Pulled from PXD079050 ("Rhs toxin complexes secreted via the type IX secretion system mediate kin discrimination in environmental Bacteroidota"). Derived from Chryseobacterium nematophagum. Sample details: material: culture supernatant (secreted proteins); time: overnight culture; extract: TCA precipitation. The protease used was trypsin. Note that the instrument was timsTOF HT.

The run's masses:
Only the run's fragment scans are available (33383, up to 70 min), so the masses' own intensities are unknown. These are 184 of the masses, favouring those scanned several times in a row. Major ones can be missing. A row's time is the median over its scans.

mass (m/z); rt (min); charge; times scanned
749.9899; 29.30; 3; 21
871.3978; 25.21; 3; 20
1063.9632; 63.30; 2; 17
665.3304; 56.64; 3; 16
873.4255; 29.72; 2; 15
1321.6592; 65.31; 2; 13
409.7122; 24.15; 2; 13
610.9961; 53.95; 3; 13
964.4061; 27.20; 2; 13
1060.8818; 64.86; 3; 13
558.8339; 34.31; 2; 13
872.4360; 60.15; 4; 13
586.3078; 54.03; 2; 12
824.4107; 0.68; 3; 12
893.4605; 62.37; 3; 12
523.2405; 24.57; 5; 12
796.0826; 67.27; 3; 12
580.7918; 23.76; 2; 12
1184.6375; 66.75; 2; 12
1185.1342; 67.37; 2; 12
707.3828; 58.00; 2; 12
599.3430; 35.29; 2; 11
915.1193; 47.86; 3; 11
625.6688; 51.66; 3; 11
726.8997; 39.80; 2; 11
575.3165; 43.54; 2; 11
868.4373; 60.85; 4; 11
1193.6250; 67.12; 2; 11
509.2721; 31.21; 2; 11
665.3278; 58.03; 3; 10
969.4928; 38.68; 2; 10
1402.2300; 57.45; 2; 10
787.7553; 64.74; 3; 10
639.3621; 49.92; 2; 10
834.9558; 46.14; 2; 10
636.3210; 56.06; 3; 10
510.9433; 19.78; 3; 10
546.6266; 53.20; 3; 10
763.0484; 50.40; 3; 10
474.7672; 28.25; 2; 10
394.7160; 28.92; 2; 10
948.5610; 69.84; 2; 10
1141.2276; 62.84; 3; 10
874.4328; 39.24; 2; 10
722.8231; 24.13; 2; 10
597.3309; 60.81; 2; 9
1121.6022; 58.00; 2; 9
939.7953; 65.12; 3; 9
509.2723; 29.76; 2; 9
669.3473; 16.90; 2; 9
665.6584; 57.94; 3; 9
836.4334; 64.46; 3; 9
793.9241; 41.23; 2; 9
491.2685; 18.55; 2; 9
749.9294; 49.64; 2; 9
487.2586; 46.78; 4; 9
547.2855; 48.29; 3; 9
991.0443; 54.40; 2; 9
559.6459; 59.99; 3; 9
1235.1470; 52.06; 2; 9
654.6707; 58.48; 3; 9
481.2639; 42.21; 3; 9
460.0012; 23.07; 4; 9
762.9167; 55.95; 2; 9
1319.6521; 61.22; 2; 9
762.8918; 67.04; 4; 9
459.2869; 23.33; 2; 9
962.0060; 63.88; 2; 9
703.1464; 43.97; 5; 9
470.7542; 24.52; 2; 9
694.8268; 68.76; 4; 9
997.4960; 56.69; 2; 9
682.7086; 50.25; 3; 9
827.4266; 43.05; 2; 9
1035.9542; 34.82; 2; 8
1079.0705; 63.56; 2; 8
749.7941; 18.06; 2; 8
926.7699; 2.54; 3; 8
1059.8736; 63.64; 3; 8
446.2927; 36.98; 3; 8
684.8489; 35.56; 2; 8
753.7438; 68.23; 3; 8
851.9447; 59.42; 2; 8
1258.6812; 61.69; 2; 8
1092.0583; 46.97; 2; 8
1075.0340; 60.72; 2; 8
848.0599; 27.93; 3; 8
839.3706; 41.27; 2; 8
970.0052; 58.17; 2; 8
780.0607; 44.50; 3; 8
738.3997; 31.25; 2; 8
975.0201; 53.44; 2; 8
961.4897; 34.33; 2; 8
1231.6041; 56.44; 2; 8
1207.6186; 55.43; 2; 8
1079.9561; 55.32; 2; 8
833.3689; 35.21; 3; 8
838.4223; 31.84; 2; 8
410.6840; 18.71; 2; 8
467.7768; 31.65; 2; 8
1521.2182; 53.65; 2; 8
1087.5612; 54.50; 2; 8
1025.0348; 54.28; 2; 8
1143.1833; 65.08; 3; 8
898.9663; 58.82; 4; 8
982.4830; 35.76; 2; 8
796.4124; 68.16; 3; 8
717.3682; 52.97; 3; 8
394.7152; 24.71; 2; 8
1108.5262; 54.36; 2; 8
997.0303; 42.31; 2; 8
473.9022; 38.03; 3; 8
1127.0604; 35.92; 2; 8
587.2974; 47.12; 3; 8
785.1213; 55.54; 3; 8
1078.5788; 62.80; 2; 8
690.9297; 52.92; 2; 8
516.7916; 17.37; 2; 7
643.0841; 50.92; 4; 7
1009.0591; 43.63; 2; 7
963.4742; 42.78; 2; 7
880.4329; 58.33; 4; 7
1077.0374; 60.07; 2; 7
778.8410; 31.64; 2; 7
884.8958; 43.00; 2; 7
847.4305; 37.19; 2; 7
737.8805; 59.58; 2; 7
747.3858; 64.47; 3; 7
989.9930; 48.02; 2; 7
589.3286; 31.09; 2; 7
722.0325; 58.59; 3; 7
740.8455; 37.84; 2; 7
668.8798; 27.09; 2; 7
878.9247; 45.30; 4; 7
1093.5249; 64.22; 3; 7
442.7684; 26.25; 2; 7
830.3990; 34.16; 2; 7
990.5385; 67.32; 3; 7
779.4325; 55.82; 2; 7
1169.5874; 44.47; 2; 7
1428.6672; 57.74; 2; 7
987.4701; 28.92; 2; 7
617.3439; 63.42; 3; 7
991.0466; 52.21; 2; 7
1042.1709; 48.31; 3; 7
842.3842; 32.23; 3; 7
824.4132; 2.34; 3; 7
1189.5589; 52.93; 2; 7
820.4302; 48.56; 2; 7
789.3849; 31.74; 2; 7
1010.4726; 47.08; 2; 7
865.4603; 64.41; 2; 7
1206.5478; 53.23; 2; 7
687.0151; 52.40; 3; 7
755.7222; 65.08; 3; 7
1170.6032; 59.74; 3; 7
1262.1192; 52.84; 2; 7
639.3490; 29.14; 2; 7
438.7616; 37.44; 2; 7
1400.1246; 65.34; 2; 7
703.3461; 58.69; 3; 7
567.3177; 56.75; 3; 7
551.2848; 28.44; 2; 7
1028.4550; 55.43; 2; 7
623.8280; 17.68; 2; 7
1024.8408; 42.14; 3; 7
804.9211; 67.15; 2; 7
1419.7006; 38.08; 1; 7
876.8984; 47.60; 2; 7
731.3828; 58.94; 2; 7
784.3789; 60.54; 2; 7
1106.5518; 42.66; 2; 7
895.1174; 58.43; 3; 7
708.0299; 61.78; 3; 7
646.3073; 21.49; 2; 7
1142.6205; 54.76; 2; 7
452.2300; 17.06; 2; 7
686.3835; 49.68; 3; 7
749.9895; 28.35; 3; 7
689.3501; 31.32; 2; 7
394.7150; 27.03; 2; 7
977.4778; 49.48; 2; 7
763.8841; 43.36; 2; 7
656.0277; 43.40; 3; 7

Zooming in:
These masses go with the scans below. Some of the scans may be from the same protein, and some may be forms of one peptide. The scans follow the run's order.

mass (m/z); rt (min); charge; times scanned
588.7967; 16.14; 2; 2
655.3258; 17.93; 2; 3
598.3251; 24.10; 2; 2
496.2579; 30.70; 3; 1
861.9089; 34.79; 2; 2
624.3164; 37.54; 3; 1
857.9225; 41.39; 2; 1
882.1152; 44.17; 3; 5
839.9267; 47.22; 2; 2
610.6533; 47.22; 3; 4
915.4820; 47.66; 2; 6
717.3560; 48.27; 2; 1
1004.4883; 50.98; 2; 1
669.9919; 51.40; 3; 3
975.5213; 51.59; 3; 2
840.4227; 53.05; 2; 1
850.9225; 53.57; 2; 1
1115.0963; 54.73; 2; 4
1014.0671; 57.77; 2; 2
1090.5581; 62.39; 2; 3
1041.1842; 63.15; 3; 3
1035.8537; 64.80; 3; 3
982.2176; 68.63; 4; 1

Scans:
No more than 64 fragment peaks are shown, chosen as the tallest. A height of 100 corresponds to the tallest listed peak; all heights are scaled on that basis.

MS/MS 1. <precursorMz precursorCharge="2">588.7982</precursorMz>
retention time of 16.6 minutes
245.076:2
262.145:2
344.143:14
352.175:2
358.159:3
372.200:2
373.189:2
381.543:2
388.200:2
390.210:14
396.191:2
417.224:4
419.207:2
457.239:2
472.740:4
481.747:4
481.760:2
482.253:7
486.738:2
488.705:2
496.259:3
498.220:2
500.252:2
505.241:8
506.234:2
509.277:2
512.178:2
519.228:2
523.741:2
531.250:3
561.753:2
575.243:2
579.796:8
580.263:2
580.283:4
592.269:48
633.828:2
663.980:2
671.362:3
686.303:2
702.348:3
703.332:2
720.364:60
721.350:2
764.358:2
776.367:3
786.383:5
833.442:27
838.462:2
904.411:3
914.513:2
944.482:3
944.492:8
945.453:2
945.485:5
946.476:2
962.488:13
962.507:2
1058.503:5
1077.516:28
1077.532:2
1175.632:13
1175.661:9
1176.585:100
Peptide: VDQ(+0.98)LKSDQSR
Assignment confidence: 99%
Ion assignments: y3 (390.210); y4 (505.241); y5 (592.269); y6 (720.364); y7 (833.442); y7++ (417.224); y8 (962.488); y8++ (481.747); y9 (1077.516); b3 (344.143); y3-H2O (372.200); y3-NH3 (373.189); y5-NH3 (575.243); y6-H2O (702.348); y6-NH3 (703.332); y6-NH3++ (352.175); y8-H2O (944.482); y8-NH3 (945.453); y8-H2O++ (472.740); precursor-H2O++ (579.796); precursor-NH3++ (580.283); precursor (1176.585); int DQ(+0.98) (245.076); int DQ(+0.98)L (358.159)

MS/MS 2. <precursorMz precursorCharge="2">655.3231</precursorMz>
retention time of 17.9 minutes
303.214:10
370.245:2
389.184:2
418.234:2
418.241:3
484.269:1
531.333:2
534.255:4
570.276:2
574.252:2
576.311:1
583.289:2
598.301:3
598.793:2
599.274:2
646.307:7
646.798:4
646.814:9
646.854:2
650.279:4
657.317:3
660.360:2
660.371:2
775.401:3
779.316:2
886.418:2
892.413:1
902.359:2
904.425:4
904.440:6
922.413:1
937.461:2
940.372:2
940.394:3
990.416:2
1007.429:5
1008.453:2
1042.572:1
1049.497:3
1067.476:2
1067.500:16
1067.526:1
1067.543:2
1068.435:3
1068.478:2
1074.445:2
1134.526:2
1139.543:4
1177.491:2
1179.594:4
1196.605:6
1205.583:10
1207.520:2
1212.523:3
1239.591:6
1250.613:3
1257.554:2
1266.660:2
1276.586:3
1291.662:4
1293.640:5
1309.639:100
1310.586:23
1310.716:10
Peptide: NKYEDEIN(+0.98)KR
Assignment confidence: 99%
Ion assignments: y2 (303.214); y3 (418.241); y4 (531.333); y5 (660.371); y6 (775.401); y7 (904.440); y8 (1067.500); y8++ (534.255); y9++ (598.301); b5 (650.279); b6 (779.316); b7 (892.413); b8 (1007.429); y7-H2O (886.418); y8-H2O (1049.497); b3-NH3 (389.184); b8-NH3 (990.416); precursor-NH3++ (646.814); precursor (1309.639)

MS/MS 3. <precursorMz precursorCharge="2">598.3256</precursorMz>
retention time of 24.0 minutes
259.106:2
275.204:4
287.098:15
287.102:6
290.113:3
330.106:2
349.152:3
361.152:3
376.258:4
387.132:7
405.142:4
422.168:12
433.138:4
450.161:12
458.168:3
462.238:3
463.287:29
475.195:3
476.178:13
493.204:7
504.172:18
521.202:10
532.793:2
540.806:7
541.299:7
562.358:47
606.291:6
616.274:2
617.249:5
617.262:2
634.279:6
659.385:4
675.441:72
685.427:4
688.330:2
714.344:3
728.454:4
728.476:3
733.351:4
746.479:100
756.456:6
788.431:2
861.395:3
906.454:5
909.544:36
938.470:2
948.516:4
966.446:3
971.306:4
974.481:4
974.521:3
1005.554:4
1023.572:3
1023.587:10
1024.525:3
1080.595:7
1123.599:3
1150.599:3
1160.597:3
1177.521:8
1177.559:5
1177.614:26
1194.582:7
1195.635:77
Peptide: no confident match

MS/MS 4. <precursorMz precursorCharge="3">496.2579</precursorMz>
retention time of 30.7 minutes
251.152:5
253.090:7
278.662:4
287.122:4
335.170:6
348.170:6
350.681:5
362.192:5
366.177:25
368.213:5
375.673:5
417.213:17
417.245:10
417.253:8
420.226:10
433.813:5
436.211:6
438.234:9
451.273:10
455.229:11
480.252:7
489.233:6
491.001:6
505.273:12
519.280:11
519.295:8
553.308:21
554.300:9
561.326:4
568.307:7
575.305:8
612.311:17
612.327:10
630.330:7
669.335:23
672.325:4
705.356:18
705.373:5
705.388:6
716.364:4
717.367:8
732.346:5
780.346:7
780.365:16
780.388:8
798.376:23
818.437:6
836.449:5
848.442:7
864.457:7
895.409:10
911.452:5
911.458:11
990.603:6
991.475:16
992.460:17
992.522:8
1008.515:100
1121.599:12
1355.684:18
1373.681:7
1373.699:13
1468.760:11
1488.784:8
Peptide: IDHLPIEDHIER
Assignment confidence: 99%
Ion assignments: y3 (417.245); y4 (554.300); y5 (669.335); y5++ (335.170); y6 (798.376); y7 (911.458); y8 (1008.515); y9 (1121.599); y10+++ (420.226); y11 (1373.681); b3 (366.177); b7 (818.437); y6-H2O (780.365); y8-NH3 (991.475); y11-H2O (1355.684); b3-H2O (348.170); int HL (251.152); int PIEDHI (705.356)

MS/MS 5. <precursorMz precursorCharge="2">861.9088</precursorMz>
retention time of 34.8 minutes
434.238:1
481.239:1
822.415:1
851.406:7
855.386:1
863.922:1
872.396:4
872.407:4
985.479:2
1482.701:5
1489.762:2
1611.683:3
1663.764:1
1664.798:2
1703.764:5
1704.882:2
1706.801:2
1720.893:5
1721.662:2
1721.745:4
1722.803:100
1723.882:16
Peptide: KSAFC(+57.02)GSIPMYYNGK
Assignment confidence: 90%
Ion assignments: y4 (481.239); y7 (872.396); y8 (985.479); b4 (434.238); b8 (851.406); precursor (1722.803)

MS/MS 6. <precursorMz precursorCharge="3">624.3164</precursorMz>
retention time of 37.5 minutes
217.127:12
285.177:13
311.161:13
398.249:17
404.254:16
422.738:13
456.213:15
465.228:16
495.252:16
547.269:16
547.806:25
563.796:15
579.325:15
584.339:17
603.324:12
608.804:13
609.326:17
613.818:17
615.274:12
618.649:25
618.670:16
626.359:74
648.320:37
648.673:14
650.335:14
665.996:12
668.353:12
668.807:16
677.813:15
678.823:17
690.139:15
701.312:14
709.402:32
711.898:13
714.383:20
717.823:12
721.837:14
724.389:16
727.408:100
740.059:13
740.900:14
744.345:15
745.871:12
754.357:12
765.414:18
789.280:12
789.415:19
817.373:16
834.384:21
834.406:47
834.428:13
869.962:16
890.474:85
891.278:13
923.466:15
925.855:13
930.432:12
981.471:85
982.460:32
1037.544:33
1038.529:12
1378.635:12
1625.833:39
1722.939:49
Peptide: RQIIDTYFWDEKEK
Assignment confidence: 99%
Ion assignments: y3 (404.254); y5 (648.320); y6 (834.406); y7 (981.471); b3 (398.249); b5 (626.359); b6 (727.408); b7 (890.474); b8 (1037.544); y6-NH3 (817.373); b5-NH3 (609.326); b6-H2O (709.402); precursor-NH3+++ (618.649)

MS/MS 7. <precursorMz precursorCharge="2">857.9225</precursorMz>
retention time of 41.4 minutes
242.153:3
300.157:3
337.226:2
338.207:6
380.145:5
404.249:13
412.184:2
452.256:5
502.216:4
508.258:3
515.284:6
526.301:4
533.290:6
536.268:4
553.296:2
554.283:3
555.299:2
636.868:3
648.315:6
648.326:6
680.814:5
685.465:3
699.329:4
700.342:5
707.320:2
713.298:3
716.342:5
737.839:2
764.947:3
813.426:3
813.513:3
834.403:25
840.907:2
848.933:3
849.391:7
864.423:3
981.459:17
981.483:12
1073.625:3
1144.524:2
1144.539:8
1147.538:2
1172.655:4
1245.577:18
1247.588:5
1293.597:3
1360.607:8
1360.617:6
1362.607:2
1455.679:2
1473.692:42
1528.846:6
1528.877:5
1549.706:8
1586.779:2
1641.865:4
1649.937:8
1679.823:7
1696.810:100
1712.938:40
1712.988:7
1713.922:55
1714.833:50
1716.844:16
Compared with scan 6, the neutral mass is about 156.10 Da lighter. Recurring here: that scan's y3, y5, y6 and y7. Shifted by that mass: that scan's b3 to 242.153 (b2 here).
Peptide: QIIDTYFWDEKEK
Assignment confidence: 99%
Ion assignments: y3 (404.249); y4 (533.290); y5 (648.315); y6 (834.403); y7 (981.459); y8 (1144.524); y9 (1245.577); y10 (1360.607); y10++ (680.814); y11 (1473.692); y12 (1586.779); b2 (242.153); y4-H2O (515.284); y11-H2O (1455.679); b3-H2O (337.226); b3-NH3 (338.207); b4-H2O (452.256); b5-H2O (553.296); b5-NH3 (554.283); b7-NH3 (864.423); b10-H2O (1293.597); precursor-NH3++ (849.391); precursor (1714.833); int DTY (380.145); int TYF (412.184); int DEKE (502.216)

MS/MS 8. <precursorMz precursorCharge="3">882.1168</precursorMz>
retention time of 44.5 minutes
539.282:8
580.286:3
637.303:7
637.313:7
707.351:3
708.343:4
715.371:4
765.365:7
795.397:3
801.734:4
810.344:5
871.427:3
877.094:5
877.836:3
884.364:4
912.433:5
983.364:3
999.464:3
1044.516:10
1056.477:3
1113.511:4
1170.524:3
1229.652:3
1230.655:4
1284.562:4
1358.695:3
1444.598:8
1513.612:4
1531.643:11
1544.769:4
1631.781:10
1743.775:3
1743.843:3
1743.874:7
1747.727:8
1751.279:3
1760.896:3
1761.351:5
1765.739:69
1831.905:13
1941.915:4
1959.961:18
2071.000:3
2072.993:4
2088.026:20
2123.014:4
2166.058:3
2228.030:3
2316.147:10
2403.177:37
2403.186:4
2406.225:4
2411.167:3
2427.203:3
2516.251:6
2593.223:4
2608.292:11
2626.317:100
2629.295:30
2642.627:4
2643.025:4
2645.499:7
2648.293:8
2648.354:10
Peptide: QISNLQQSISDAEQRGENALKDAK isolated at M+1
Assignment confidence: 35%
Lower-ranked matches: QISN(+0.98)LQQSISDAEQRGENALKDAK (30%); Q(+0.98)ISNLQQSISDAEQRGENALKDAK (25%)
Ion assignments (best match): y11 (1229.652); y12 (1358.695); y13++ (715.371); y14 (1544.769); y15 (1631.781); y17 (1831.905); y18 (1959.961); y19 (2088.026); y19++ (1044.516); y19-NH3 (2071.000); b5-NH3 (539.282); b7-NH3 (795.397); y11 iso1 (1230.655)

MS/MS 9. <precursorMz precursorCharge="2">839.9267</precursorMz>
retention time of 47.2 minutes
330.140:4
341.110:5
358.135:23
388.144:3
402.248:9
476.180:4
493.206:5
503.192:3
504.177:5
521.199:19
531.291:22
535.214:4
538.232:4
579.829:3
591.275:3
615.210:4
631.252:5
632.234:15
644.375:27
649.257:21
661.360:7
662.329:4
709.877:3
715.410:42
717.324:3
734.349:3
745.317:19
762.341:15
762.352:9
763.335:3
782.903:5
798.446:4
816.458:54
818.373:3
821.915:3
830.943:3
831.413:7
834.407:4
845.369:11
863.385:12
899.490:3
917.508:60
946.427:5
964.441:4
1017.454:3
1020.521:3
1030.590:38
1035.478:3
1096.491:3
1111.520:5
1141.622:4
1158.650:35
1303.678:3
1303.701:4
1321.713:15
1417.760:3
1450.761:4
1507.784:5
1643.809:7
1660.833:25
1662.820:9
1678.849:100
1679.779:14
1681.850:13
Peptide: NGGEYQLTTALENLR
Assignment confidence: 99%
Ion assignments: y3 (402.248); y4 (531.291); y5 (644.375); y6 (715.410); y7 (816.458); y8 (917.508); y9 (1030.590); y10 (1158.650); y10++ (579.829); y11 (1321.713); y11++ (661.360); y12 (1450.761); y13 (1507.784); y14++ (782.903); b4 (358.135); b5 (521.199); b6 (649.257); b7 (762.341); b8 (863.385); b9 (964.441); b10 (1035.478); y7-H2O (798.446); y8-H2O (899.490); y10-NH3 (1141.622); y11-H2O (1303.701); b4-NH3 (341.110); b5-H2O (503.192); b5-NH3 (504.177); b6-H2O (631.252); b6-NH3 (632.234); b7-NH3 (745.317); b9-H2O (946.427); a4 (330.140); a5 (493.206); a7 (734.349); precursor-NH3++ (831.413); precursor (1678.849)

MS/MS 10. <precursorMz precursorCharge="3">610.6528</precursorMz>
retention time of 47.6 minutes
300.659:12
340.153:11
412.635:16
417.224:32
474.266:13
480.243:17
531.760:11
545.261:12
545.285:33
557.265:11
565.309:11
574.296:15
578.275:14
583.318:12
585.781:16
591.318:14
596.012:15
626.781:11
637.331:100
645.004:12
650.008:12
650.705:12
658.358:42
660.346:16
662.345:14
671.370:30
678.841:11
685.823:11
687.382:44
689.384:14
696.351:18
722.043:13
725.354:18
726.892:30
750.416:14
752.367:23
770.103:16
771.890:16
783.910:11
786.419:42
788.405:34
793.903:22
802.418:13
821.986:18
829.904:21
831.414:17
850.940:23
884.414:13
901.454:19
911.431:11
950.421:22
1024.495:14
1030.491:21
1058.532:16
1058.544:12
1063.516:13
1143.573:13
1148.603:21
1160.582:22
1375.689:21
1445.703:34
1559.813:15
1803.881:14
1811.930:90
Peptide: LANFQLIEDQLQNQR
Assignment confidence: 99%
Ion assignments: y3 (417.224); y4 (545.285); y5 (658.358); y6 (786.419); y7 (901.454); y8 (1030.491); y9 (1143.573); b5 (574.296); b6 (687.382); y7-NH3 (884.414); b5-NH3 (557.265)

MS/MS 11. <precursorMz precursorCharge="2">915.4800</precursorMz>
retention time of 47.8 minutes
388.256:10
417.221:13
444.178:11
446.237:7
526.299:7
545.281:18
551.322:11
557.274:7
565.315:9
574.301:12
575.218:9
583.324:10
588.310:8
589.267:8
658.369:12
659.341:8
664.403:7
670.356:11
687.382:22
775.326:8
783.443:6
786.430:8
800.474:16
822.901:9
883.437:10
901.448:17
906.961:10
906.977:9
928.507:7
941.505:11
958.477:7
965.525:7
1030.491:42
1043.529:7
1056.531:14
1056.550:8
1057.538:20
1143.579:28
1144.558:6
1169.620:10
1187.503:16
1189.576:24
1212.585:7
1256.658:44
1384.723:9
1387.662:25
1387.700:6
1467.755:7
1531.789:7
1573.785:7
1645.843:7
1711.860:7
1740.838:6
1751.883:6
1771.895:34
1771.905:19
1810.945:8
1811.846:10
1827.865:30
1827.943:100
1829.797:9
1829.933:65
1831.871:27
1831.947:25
Same neutral mass as scan 10, at another charge and at about the same time. The peaks in common include that scan's b6, y3, y4, y5, y6, y7, y8 and y9.
Peptide: LANFQLIEDQLQNQR
Assignment confidence: 99%
Ion assignments: y3 (417.221); y4 (545.281); y5 (658.369); y6 (786.430); y7 (901.448); y8 (1030.491); y9 (1143.579); y10 (1256.658); y11 (1384.723); y12 (1531.789); y13 (1645.843); b4 (446.237); b5 (574.301); b6 (687.382); b7 (800.474); y7-H2O (883.437); b5-NH3 (557.274); b6-NH3 (670.356); b7-NH3 (783.443); precursor-NH3++ (906.961)

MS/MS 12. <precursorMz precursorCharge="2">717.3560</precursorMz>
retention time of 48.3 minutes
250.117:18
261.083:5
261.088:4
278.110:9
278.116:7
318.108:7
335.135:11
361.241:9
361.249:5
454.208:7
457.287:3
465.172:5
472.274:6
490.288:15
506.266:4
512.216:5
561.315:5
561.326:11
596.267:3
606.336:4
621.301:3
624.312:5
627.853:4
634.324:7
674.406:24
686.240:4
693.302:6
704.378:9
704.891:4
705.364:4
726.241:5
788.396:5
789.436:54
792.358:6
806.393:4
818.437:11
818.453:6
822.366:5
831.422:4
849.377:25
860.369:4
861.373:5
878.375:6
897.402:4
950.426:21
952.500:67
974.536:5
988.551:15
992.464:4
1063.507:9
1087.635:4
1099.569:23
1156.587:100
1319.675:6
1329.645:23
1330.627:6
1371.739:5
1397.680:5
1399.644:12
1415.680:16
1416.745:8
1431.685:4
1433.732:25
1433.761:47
Peptide: NYGFYDLAETIK
Assignment confidence: 99%
Ion assignments: y3 (361.241); y4 (490.288); y5 (561.326); y6 (674.406); y7 (789.436); y8 (952.500); y9 (1099.569); y10 (1156.587); b2 (278.116); b3 (335.135); y4-H2O (472.274); b2-NH3 (261.088); b3-NH3 (318.108); b4-NH3 (465.172); a2 (250.117)

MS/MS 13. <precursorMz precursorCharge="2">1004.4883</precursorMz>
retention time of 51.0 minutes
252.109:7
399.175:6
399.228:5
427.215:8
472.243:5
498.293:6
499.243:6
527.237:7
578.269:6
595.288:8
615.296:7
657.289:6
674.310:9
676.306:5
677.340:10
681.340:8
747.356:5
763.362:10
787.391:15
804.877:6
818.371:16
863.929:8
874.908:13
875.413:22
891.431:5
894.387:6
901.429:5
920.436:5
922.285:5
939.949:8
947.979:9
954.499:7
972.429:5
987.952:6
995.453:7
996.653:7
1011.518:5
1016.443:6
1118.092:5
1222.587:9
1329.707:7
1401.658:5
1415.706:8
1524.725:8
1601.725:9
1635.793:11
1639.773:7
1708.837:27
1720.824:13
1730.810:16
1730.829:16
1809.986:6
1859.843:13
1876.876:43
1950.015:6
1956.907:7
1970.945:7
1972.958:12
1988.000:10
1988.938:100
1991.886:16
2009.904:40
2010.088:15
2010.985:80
Peptide: NHFQFLNDRDNFSIQL
Assignment confidence: 99%
Ion assignments: b2 (252.109); b3 (399.175); b4 (527.237); b5 (674.310); b6 (787.391); b7 (901.429); b8 (1016.443); b13++ (818.371); b14++ (874.908); b15 (1876.876); b5-NH3 (657.289); b9-NH3++ (578.269); b14-H2O (1730.810); b15-NH3 (1859.843); a4 (499.243); b14++ iso1 (875.413)

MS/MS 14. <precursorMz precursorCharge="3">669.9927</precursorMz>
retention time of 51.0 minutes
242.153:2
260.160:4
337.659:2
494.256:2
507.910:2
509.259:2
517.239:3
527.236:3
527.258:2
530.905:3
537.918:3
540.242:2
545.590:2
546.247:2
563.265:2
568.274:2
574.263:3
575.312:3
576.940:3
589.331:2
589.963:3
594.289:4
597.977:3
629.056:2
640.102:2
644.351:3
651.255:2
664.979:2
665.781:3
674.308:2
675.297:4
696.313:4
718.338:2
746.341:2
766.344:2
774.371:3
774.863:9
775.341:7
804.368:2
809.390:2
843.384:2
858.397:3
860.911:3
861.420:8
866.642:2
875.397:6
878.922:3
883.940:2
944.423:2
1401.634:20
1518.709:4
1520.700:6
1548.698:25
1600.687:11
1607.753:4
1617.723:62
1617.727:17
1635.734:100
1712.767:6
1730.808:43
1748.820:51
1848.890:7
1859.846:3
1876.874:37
Same neutral mass as scan 13, at another charge and at about the same time. The peaks in common include that scan's b4, b5 and b15.
Peptide: NHFQFLNDRDNFSIQL
Assignment confidence: 99%
Ion assignments: y2 (260.160); b4 (527.236); b5 (674.308); b5++ (337.659); b11 (1401.634); b12 (1548.698); b12++ (774.863); b13 (1635.734); b14 (1748.820); b15 (1876.874); y2-H2O (242.153); y5-H2O (589.331); b12-NH3++ (766.344); b13-H2O (1617.723); b14-H2O (1730.808); b15-NH3 (1859.846); a12 (1520.700); a15 (1848.890)

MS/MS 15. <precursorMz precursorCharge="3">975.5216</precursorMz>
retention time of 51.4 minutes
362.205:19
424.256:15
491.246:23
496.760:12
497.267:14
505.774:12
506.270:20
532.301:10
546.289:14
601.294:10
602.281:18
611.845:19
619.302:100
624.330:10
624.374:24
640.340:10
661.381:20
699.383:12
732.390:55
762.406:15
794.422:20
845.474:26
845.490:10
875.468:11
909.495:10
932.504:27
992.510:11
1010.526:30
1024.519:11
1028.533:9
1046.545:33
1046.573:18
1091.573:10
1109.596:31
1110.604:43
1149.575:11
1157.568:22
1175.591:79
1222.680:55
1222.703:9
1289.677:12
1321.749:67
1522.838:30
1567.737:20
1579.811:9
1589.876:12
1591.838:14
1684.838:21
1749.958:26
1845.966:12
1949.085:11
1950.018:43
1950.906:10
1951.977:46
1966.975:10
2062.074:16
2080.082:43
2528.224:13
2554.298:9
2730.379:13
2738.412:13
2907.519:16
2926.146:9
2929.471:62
Peptide: IGPGVSLGNNTVIVNSNIENSLIQENTK
Assignment confidence: 99%
Ion assignments: y3 (362.205); y4 (491.246); y5 (619.302); y6 (732.390); y7 (845.474); y8 (932.504); y9 (1046.545); y10 (1175.591); b5 (424.256); b7 (624.374); b11 (1010.526); b12 (1109.596); b13 (1222.680); b14 (1321.749); b16 (1522.838); b18 (1749.958); b21 (2080.082); y5-H2O (601.294); y5-NH3 (602.281); y9-H2O (1028.533); y10-H2O (1157.568); y15-H2O (1684.838); b11-H2O (992.510); b21-H2O (2062.074)

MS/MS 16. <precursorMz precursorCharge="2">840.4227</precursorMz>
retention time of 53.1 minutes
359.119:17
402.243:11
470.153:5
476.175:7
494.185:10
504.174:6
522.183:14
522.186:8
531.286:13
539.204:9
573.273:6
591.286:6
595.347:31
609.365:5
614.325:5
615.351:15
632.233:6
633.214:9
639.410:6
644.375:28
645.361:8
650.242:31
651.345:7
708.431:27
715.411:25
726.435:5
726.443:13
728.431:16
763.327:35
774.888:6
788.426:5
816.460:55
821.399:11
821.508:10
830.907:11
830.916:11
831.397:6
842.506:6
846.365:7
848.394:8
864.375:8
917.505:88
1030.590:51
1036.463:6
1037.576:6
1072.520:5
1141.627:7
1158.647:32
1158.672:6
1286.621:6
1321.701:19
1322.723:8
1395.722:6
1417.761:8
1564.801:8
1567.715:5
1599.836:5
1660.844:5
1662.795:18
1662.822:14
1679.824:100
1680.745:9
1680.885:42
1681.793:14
Compared with scan 9, this peptide measures about 0.99 Da heavier. Shared peaks include that scan's y4, y5, y6, y7, y8, y9, y10 and y11. Shifted by that mass: scan 9's b4 to 359.119, b5 to 522.183, b6 to 650.242, b7 to 763.327, b8 to 864.375.
Peptide: N(+0.98)GGEYQLTTALENLR
Assignment confidence: 99%
Ion assignments: y3 (402.243); y4 (531.286); y5 (644.375); y6 (715.411); y7 (816.460); y8 (917.505); y9 (1030.590); y10 (1158.647); y11 (1321.701); y14 (1564.801); b4 (359.119); b5 (522.183); b6 (650.242); b7 (763.327); b8 (864.375); b10 (1036.463); y10-NH3 (1141.627); b5-H2O (504.174); b6-H2O (632.233); b6-NH3 (633.214); b8-H2O (846.365); a5 (494.185); precursor (1679.824)

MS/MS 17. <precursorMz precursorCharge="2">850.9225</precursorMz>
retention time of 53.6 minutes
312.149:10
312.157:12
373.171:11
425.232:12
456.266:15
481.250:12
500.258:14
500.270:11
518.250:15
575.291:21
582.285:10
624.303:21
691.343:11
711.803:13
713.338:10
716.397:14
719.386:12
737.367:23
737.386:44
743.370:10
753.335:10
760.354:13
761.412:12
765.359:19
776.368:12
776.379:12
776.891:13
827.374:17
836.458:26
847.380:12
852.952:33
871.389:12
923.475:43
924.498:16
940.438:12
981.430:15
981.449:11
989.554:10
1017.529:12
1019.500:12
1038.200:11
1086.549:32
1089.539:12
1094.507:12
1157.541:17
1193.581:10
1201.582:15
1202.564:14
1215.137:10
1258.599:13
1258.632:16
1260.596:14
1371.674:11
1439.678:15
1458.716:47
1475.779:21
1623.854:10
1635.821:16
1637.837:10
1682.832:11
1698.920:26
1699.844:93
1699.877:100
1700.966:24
Peptide: EISLGDYSVLDFQSK
Assignment confidence: 99%
Ion assignments: y5 (624.303); y6 (737.386); y7 (836.458); y8 (923.475); y9 (1086.549); y10 (1201.582); y11 (1258.599); y12 (1371.674); y13 (1458.716); b5 (500.270); y6-H2O (719.386); b3-H2O (312.157); b4-H2O (425.232); b7-H2O (760.354); b8-H2O (847.380); int SLGD (373.171)

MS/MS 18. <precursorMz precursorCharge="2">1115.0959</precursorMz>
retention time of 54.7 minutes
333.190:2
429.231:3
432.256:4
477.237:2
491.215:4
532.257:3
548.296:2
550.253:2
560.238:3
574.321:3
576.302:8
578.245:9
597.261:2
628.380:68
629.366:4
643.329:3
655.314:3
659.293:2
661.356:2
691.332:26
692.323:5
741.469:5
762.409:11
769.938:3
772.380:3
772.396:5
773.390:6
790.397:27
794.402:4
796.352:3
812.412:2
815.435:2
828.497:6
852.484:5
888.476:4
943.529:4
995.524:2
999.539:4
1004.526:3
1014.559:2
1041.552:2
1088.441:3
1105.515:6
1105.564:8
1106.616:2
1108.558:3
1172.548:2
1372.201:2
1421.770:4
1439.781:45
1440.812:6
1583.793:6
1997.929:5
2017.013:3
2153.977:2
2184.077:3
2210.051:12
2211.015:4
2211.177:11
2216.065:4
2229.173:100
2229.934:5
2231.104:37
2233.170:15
Peptide: LVSEFDVPLNTAN(+0.98)SIPVVTGR
Assignment confidence: 99%
Ion assignments: y3 (333.190); y4 (432.256); y6 (628.380); y7 (741.469); y8 (828.497); y9 (943.529); y10 (1014.559); y14 (1439.781); y15++ (769.938); y19 (2017.013); b4 (429.231); b5 (576.302); b6 (691.332); b7 (790.397); y14-H2O (1421.770); b7-H2O (772.380); b15-H2O (1583.793); a7 (762.409); precursor (2229.173); int EFDV (491.215)

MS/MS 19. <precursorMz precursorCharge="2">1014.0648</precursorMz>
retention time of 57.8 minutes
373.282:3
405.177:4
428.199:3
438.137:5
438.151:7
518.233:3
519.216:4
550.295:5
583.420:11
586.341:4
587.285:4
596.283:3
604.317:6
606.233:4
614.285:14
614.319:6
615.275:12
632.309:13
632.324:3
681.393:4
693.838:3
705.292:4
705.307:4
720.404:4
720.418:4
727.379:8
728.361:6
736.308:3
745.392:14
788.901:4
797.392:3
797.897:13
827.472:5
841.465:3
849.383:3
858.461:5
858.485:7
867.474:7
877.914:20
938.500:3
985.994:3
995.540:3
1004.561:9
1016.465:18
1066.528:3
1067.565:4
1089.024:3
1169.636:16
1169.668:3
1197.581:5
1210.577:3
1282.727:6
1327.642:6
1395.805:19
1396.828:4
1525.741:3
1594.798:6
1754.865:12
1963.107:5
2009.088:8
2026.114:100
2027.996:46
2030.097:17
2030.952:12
Peptide: no confident match

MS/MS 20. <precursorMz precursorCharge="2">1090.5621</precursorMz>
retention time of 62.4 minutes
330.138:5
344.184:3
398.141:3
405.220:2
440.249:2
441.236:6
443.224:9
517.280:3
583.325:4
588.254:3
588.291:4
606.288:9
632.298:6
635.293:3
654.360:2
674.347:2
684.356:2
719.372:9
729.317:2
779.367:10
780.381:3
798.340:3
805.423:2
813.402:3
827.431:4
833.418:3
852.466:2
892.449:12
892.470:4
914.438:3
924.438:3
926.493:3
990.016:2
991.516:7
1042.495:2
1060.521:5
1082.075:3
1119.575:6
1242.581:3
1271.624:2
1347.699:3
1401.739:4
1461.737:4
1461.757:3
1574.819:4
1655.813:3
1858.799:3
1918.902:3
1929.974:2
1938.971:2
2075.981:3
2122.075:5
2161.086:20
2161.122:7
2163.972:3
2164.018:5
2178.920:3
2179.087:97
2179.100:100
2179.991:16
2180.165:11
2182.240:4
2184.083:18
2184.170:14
Peptide: SNQLYINDIQVLFDDVQR
Assignment confidence: 99%
Ion assignments: y4 (517.280); y5 (632.298); y6 (779.367); y7 (892.449); y8 (991.516); y9 (1119.575); y11 (1347.699); y11++ (674.347); y12 (1461.737); y13 (1574.819); y16++ (990.016); b3 (330.138); b4 (443.224); b5 (606.288); b6 (719.372); b7 (833.418); b12 (1401.739); b11-NH3 (1271.624); a7 (805.423)

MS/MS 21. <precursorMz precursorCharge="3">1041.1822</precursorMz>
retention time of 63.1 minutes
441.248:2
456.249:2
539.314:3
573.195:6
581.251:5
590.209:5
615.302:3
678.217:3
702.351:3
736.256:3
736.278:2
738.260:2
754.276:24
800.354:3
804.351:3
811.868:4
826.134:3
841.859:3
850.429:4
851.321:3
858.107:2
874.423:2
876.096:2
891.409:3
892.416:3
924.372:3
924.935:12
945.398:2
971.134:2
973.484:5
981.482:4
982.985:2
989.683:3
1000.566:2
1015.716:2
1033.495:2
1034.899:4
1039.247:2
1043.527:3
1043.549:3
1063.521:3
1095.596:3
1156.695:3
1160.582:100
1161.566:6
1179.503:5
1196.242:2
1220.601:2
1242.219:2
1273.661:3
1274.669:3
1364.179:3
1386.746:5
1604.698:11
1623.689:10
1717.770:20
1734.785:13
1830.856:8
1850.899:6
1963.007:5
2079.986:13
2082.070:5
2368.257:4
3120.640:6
Peptide: EAM(+15.99)NEYPASAVIENSLIIPPC(+57.02)FIGENVK
Assignment confidence: 90%
Ion assignments: y9 (1063.521); y10 (1160.582); y11 (1273.661); y12 (1386.746); y22 (2368.257); b6 (754.276); b7 (851.321); b11 (1179.503); b5-H2O (573.195); b6-H2O (736.256); b9-CH4SO (945.398); b15-H2O (1604.698); b16-H2O (1717.770); b17-H2O (1830.856); int VIEN (456.249); y11 iso1 (1274.669)

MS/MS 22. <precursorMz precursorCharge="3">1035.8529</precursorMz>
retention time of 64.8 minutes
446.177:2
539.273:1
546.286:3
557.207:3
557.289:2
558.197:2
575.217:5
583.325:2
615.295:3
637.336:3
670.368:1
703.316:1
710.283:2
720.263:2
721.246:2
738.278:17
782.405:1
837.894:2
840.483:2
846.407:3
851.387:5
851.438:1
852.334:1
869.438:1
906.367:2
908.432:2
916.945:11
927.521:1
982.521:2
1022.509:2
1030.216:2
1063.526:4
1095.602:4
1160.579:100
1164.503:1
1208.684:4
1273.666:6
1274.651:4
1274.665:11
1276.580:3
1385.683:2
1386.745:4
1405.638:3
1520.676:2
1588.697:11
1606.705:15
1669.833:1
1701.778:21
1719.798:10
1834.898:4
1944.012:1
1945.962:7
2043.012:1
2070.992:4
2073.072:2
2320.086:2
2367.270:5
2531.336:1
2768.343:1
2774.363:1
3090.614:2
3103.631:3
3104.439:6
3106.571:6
Compared with scan 21, this peptide measures about 15.99 Da lighter. Recurring here: that scan's y9, y10, y11 and y12. Moved by the same mass: scan 21's b6 to 738.278.
Peptide: EAMNEYPASAVIENSLIIPPC(+57.02)FIGENVK
Assignment confidence: 90%
Ion assignments: y5 (546.286); y9 (1063.526); y10 (1160.579); y11 (1273.666); y11++ (637.336); y12 (1386.745); y23 (2531.336); b4 (446.177); b5 (575.217); b6 (738.278); b8 (906.367); b12 (1276.580); b13 (1405.638); b15 (1606.705); b16 (1719.798); b18 (1945.962); b19 (2043.012); b5-H2O (557.207); b6-H2O (720.263); b6-NH3 (721.246); b15-H2O (1588.697); b16-H2O (1701.778); a6 (710.283); int PPC(+57.02)FI (615.295)

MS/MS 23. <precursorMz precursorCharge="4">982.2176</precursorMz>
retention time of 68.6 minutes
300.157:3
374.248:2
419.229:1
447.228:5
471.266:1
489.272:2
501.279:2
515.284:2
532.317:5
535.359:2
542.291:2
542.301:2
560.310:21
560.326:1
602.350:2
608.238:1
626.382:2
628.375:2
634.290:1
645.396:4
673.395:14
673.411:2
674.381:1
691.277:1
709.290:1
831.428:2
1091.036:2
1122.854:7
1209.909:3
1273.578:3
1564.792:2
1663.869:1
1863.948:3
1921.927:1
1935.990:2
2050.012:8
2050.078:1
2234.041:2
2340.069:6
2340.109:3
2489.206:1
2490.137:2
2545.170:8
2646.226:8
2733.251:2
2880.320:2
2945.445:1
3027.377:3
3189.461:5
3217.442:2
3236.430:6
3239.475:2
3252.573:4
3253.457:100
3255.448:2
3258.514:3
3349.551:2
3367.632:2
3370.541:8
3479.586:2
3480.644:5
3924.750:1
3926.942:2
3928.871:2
Peptide: ADIFLLPEM(+15.99)FSTGFC(+57.02)MDAAEVADRNEESLDFLKK
Assignment confidence: 90%
Ion assignments: y4 (535.359); y13 (1564.792); y14 (1663.869); y16 (1863.948); y18 (2050.012); y19++ (1091.036); y22 (2545.170); y23 (2646.226); y24 (2733.251); y25 (2880.320); y26 (3027.377); y28 (3253.457); y29+++ (1122.854); y30 (3479.586); b3 (300.157); b4 (447.228); b5 (560.310); b6 (673.395); y28-CH4SO (3189.461); y28-NH3 (3236.430); y29-NH3 (3349.551); b5-H2O (542.301); a4 (419.229); a5 (532.317); a6 (645.396); int DIFL (489.272); int PEM(+15.99)FS (608.238); int PEM(+15.99)FST (709.290)

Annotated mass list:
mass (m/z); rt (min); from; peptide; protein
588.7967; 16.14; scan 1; VDQ(+0.98)LKSDQSR; KRT1 of Homo sapiens (or a close relative), a contaminant
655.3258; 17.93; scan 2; NKYEDEIN(+0.98)KR; KRT1 of Homo sapiens (or a close relative), a contaminant
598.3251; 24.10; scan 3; unlabelled; -
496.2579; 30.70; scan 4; IDHLPIEDHIER; Trehalase (A0A3M7L5B2)
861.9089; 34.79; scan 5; KSAFC(+57.02)GSIPMYYNGK; Nitrilase family protein (A0A3M7LEY3)
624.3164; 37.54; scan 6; RQIIDTYFWDEKEK; Trehalase (A0A3M7L5B2)
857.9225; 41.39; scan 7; QIIDTYFWDEKEK; Trehalase (A0A3M7L5B2)
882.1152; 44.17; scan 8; QISNLQQSISDAEQRGENALKDAK isolated at M+1 (modification uncertain); KRT1 of Homo sapiens (or a close relative), a contaminant
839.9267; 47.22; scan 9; NGGEYQLTTALENLR; Nucleotidyltransferase (A0A3M7LEE5)
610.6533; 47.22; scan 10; LANFQLIEDQLQNQR; Nitrilase family protein (A0A3M7LEY3)
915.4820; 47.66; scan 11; LANFQLIEDQLQNQR; Nitrilase family protein (A0A3M7LEY3)
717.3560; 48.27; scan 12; NYGFYDLAETIK; Trehalase (A0A3M7L5B2)
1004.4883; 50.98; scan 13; NHFQFLNDRDNFSIQL; Nitrilase family protein (A0A3M7LEY3)
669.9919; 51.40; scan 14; NHFQFLNDRDNFSIQL; Nitrilase family protein (A0A3M7LEY3)
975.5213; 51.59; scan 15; IGPGVSLGNNTVIVNSNIENSLIQENTK; Nucleotidyltransferase (A0A3M7LEE5)
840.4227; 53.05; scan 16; N(+0.98)GGEYQLTTALENLR; Nucleotidyltransferase (A0A3M7LEE5)
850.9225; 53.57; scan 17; EISLGDYSVLDFQSK; Nucleotidyltransferase (A0A3M7LEE5)
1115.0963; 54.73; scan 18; LVSEFDVPLNTAN(+0.98)SIPVVTGR; CHRD domain-containing protein (A0A3M7L9P7)
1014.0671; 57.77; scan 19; unlabelled; -
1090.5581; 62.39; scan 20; SNQLYINDIQVLFDDVQR; Trehalase (A0A3M7L5B2)
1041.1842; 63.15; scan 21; EAM(+15.99)NEYPASAVIENSLIIPPC(+57.02)FIGENVK; Nucleotidyltransferase (A0A3M7LEE5)
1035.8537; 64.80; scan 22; EAMNEYPASAVIENSLIIPPC(+57.02)FIGENVK; Nucleotidyltransferase (A0A3M7LEE5)
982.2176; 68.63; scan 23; ADIFLLPEM(+15.99)FSTGFC(+57.02)MDAAEVADRNEESLDFLKK; Nitrilase family protein (A0A3M7LEY3)

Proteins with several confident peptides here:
- Scans 1, 2 and 8: 3 peptides of Keratin, type II cytoskeletal 1 (KRT1, P04264, Homo sapiens), a common contaminant. These scans cover residues 242-251, 268-277 and 418-441 of its 644 residues.
- Scans 4, 6, 7, 12 and 20: 5 peptides of Trehalase (D1632_16385, A0A3M7L5B2). These scans cover residues 2-19, 76-87, 334-347 and 428-439 of its 493 residues.
- Scans 5, 10, 11, 13, 14 and 23: 4 peptides of Nitrilase family protein (D1632_01385, A0A3M7LEY3). These scans cover residues 16-64, 70-84 and 235-250 of its 250 residues.
- Scans 9, 15, 16, 17, 21 and 22: 4 peptides of Nucleotidyltransferase (D1632_04440, A0A3M7LEE5). These scans cover residues 191-205, 241-268, 274-301 and 324-338 of its 338 residues.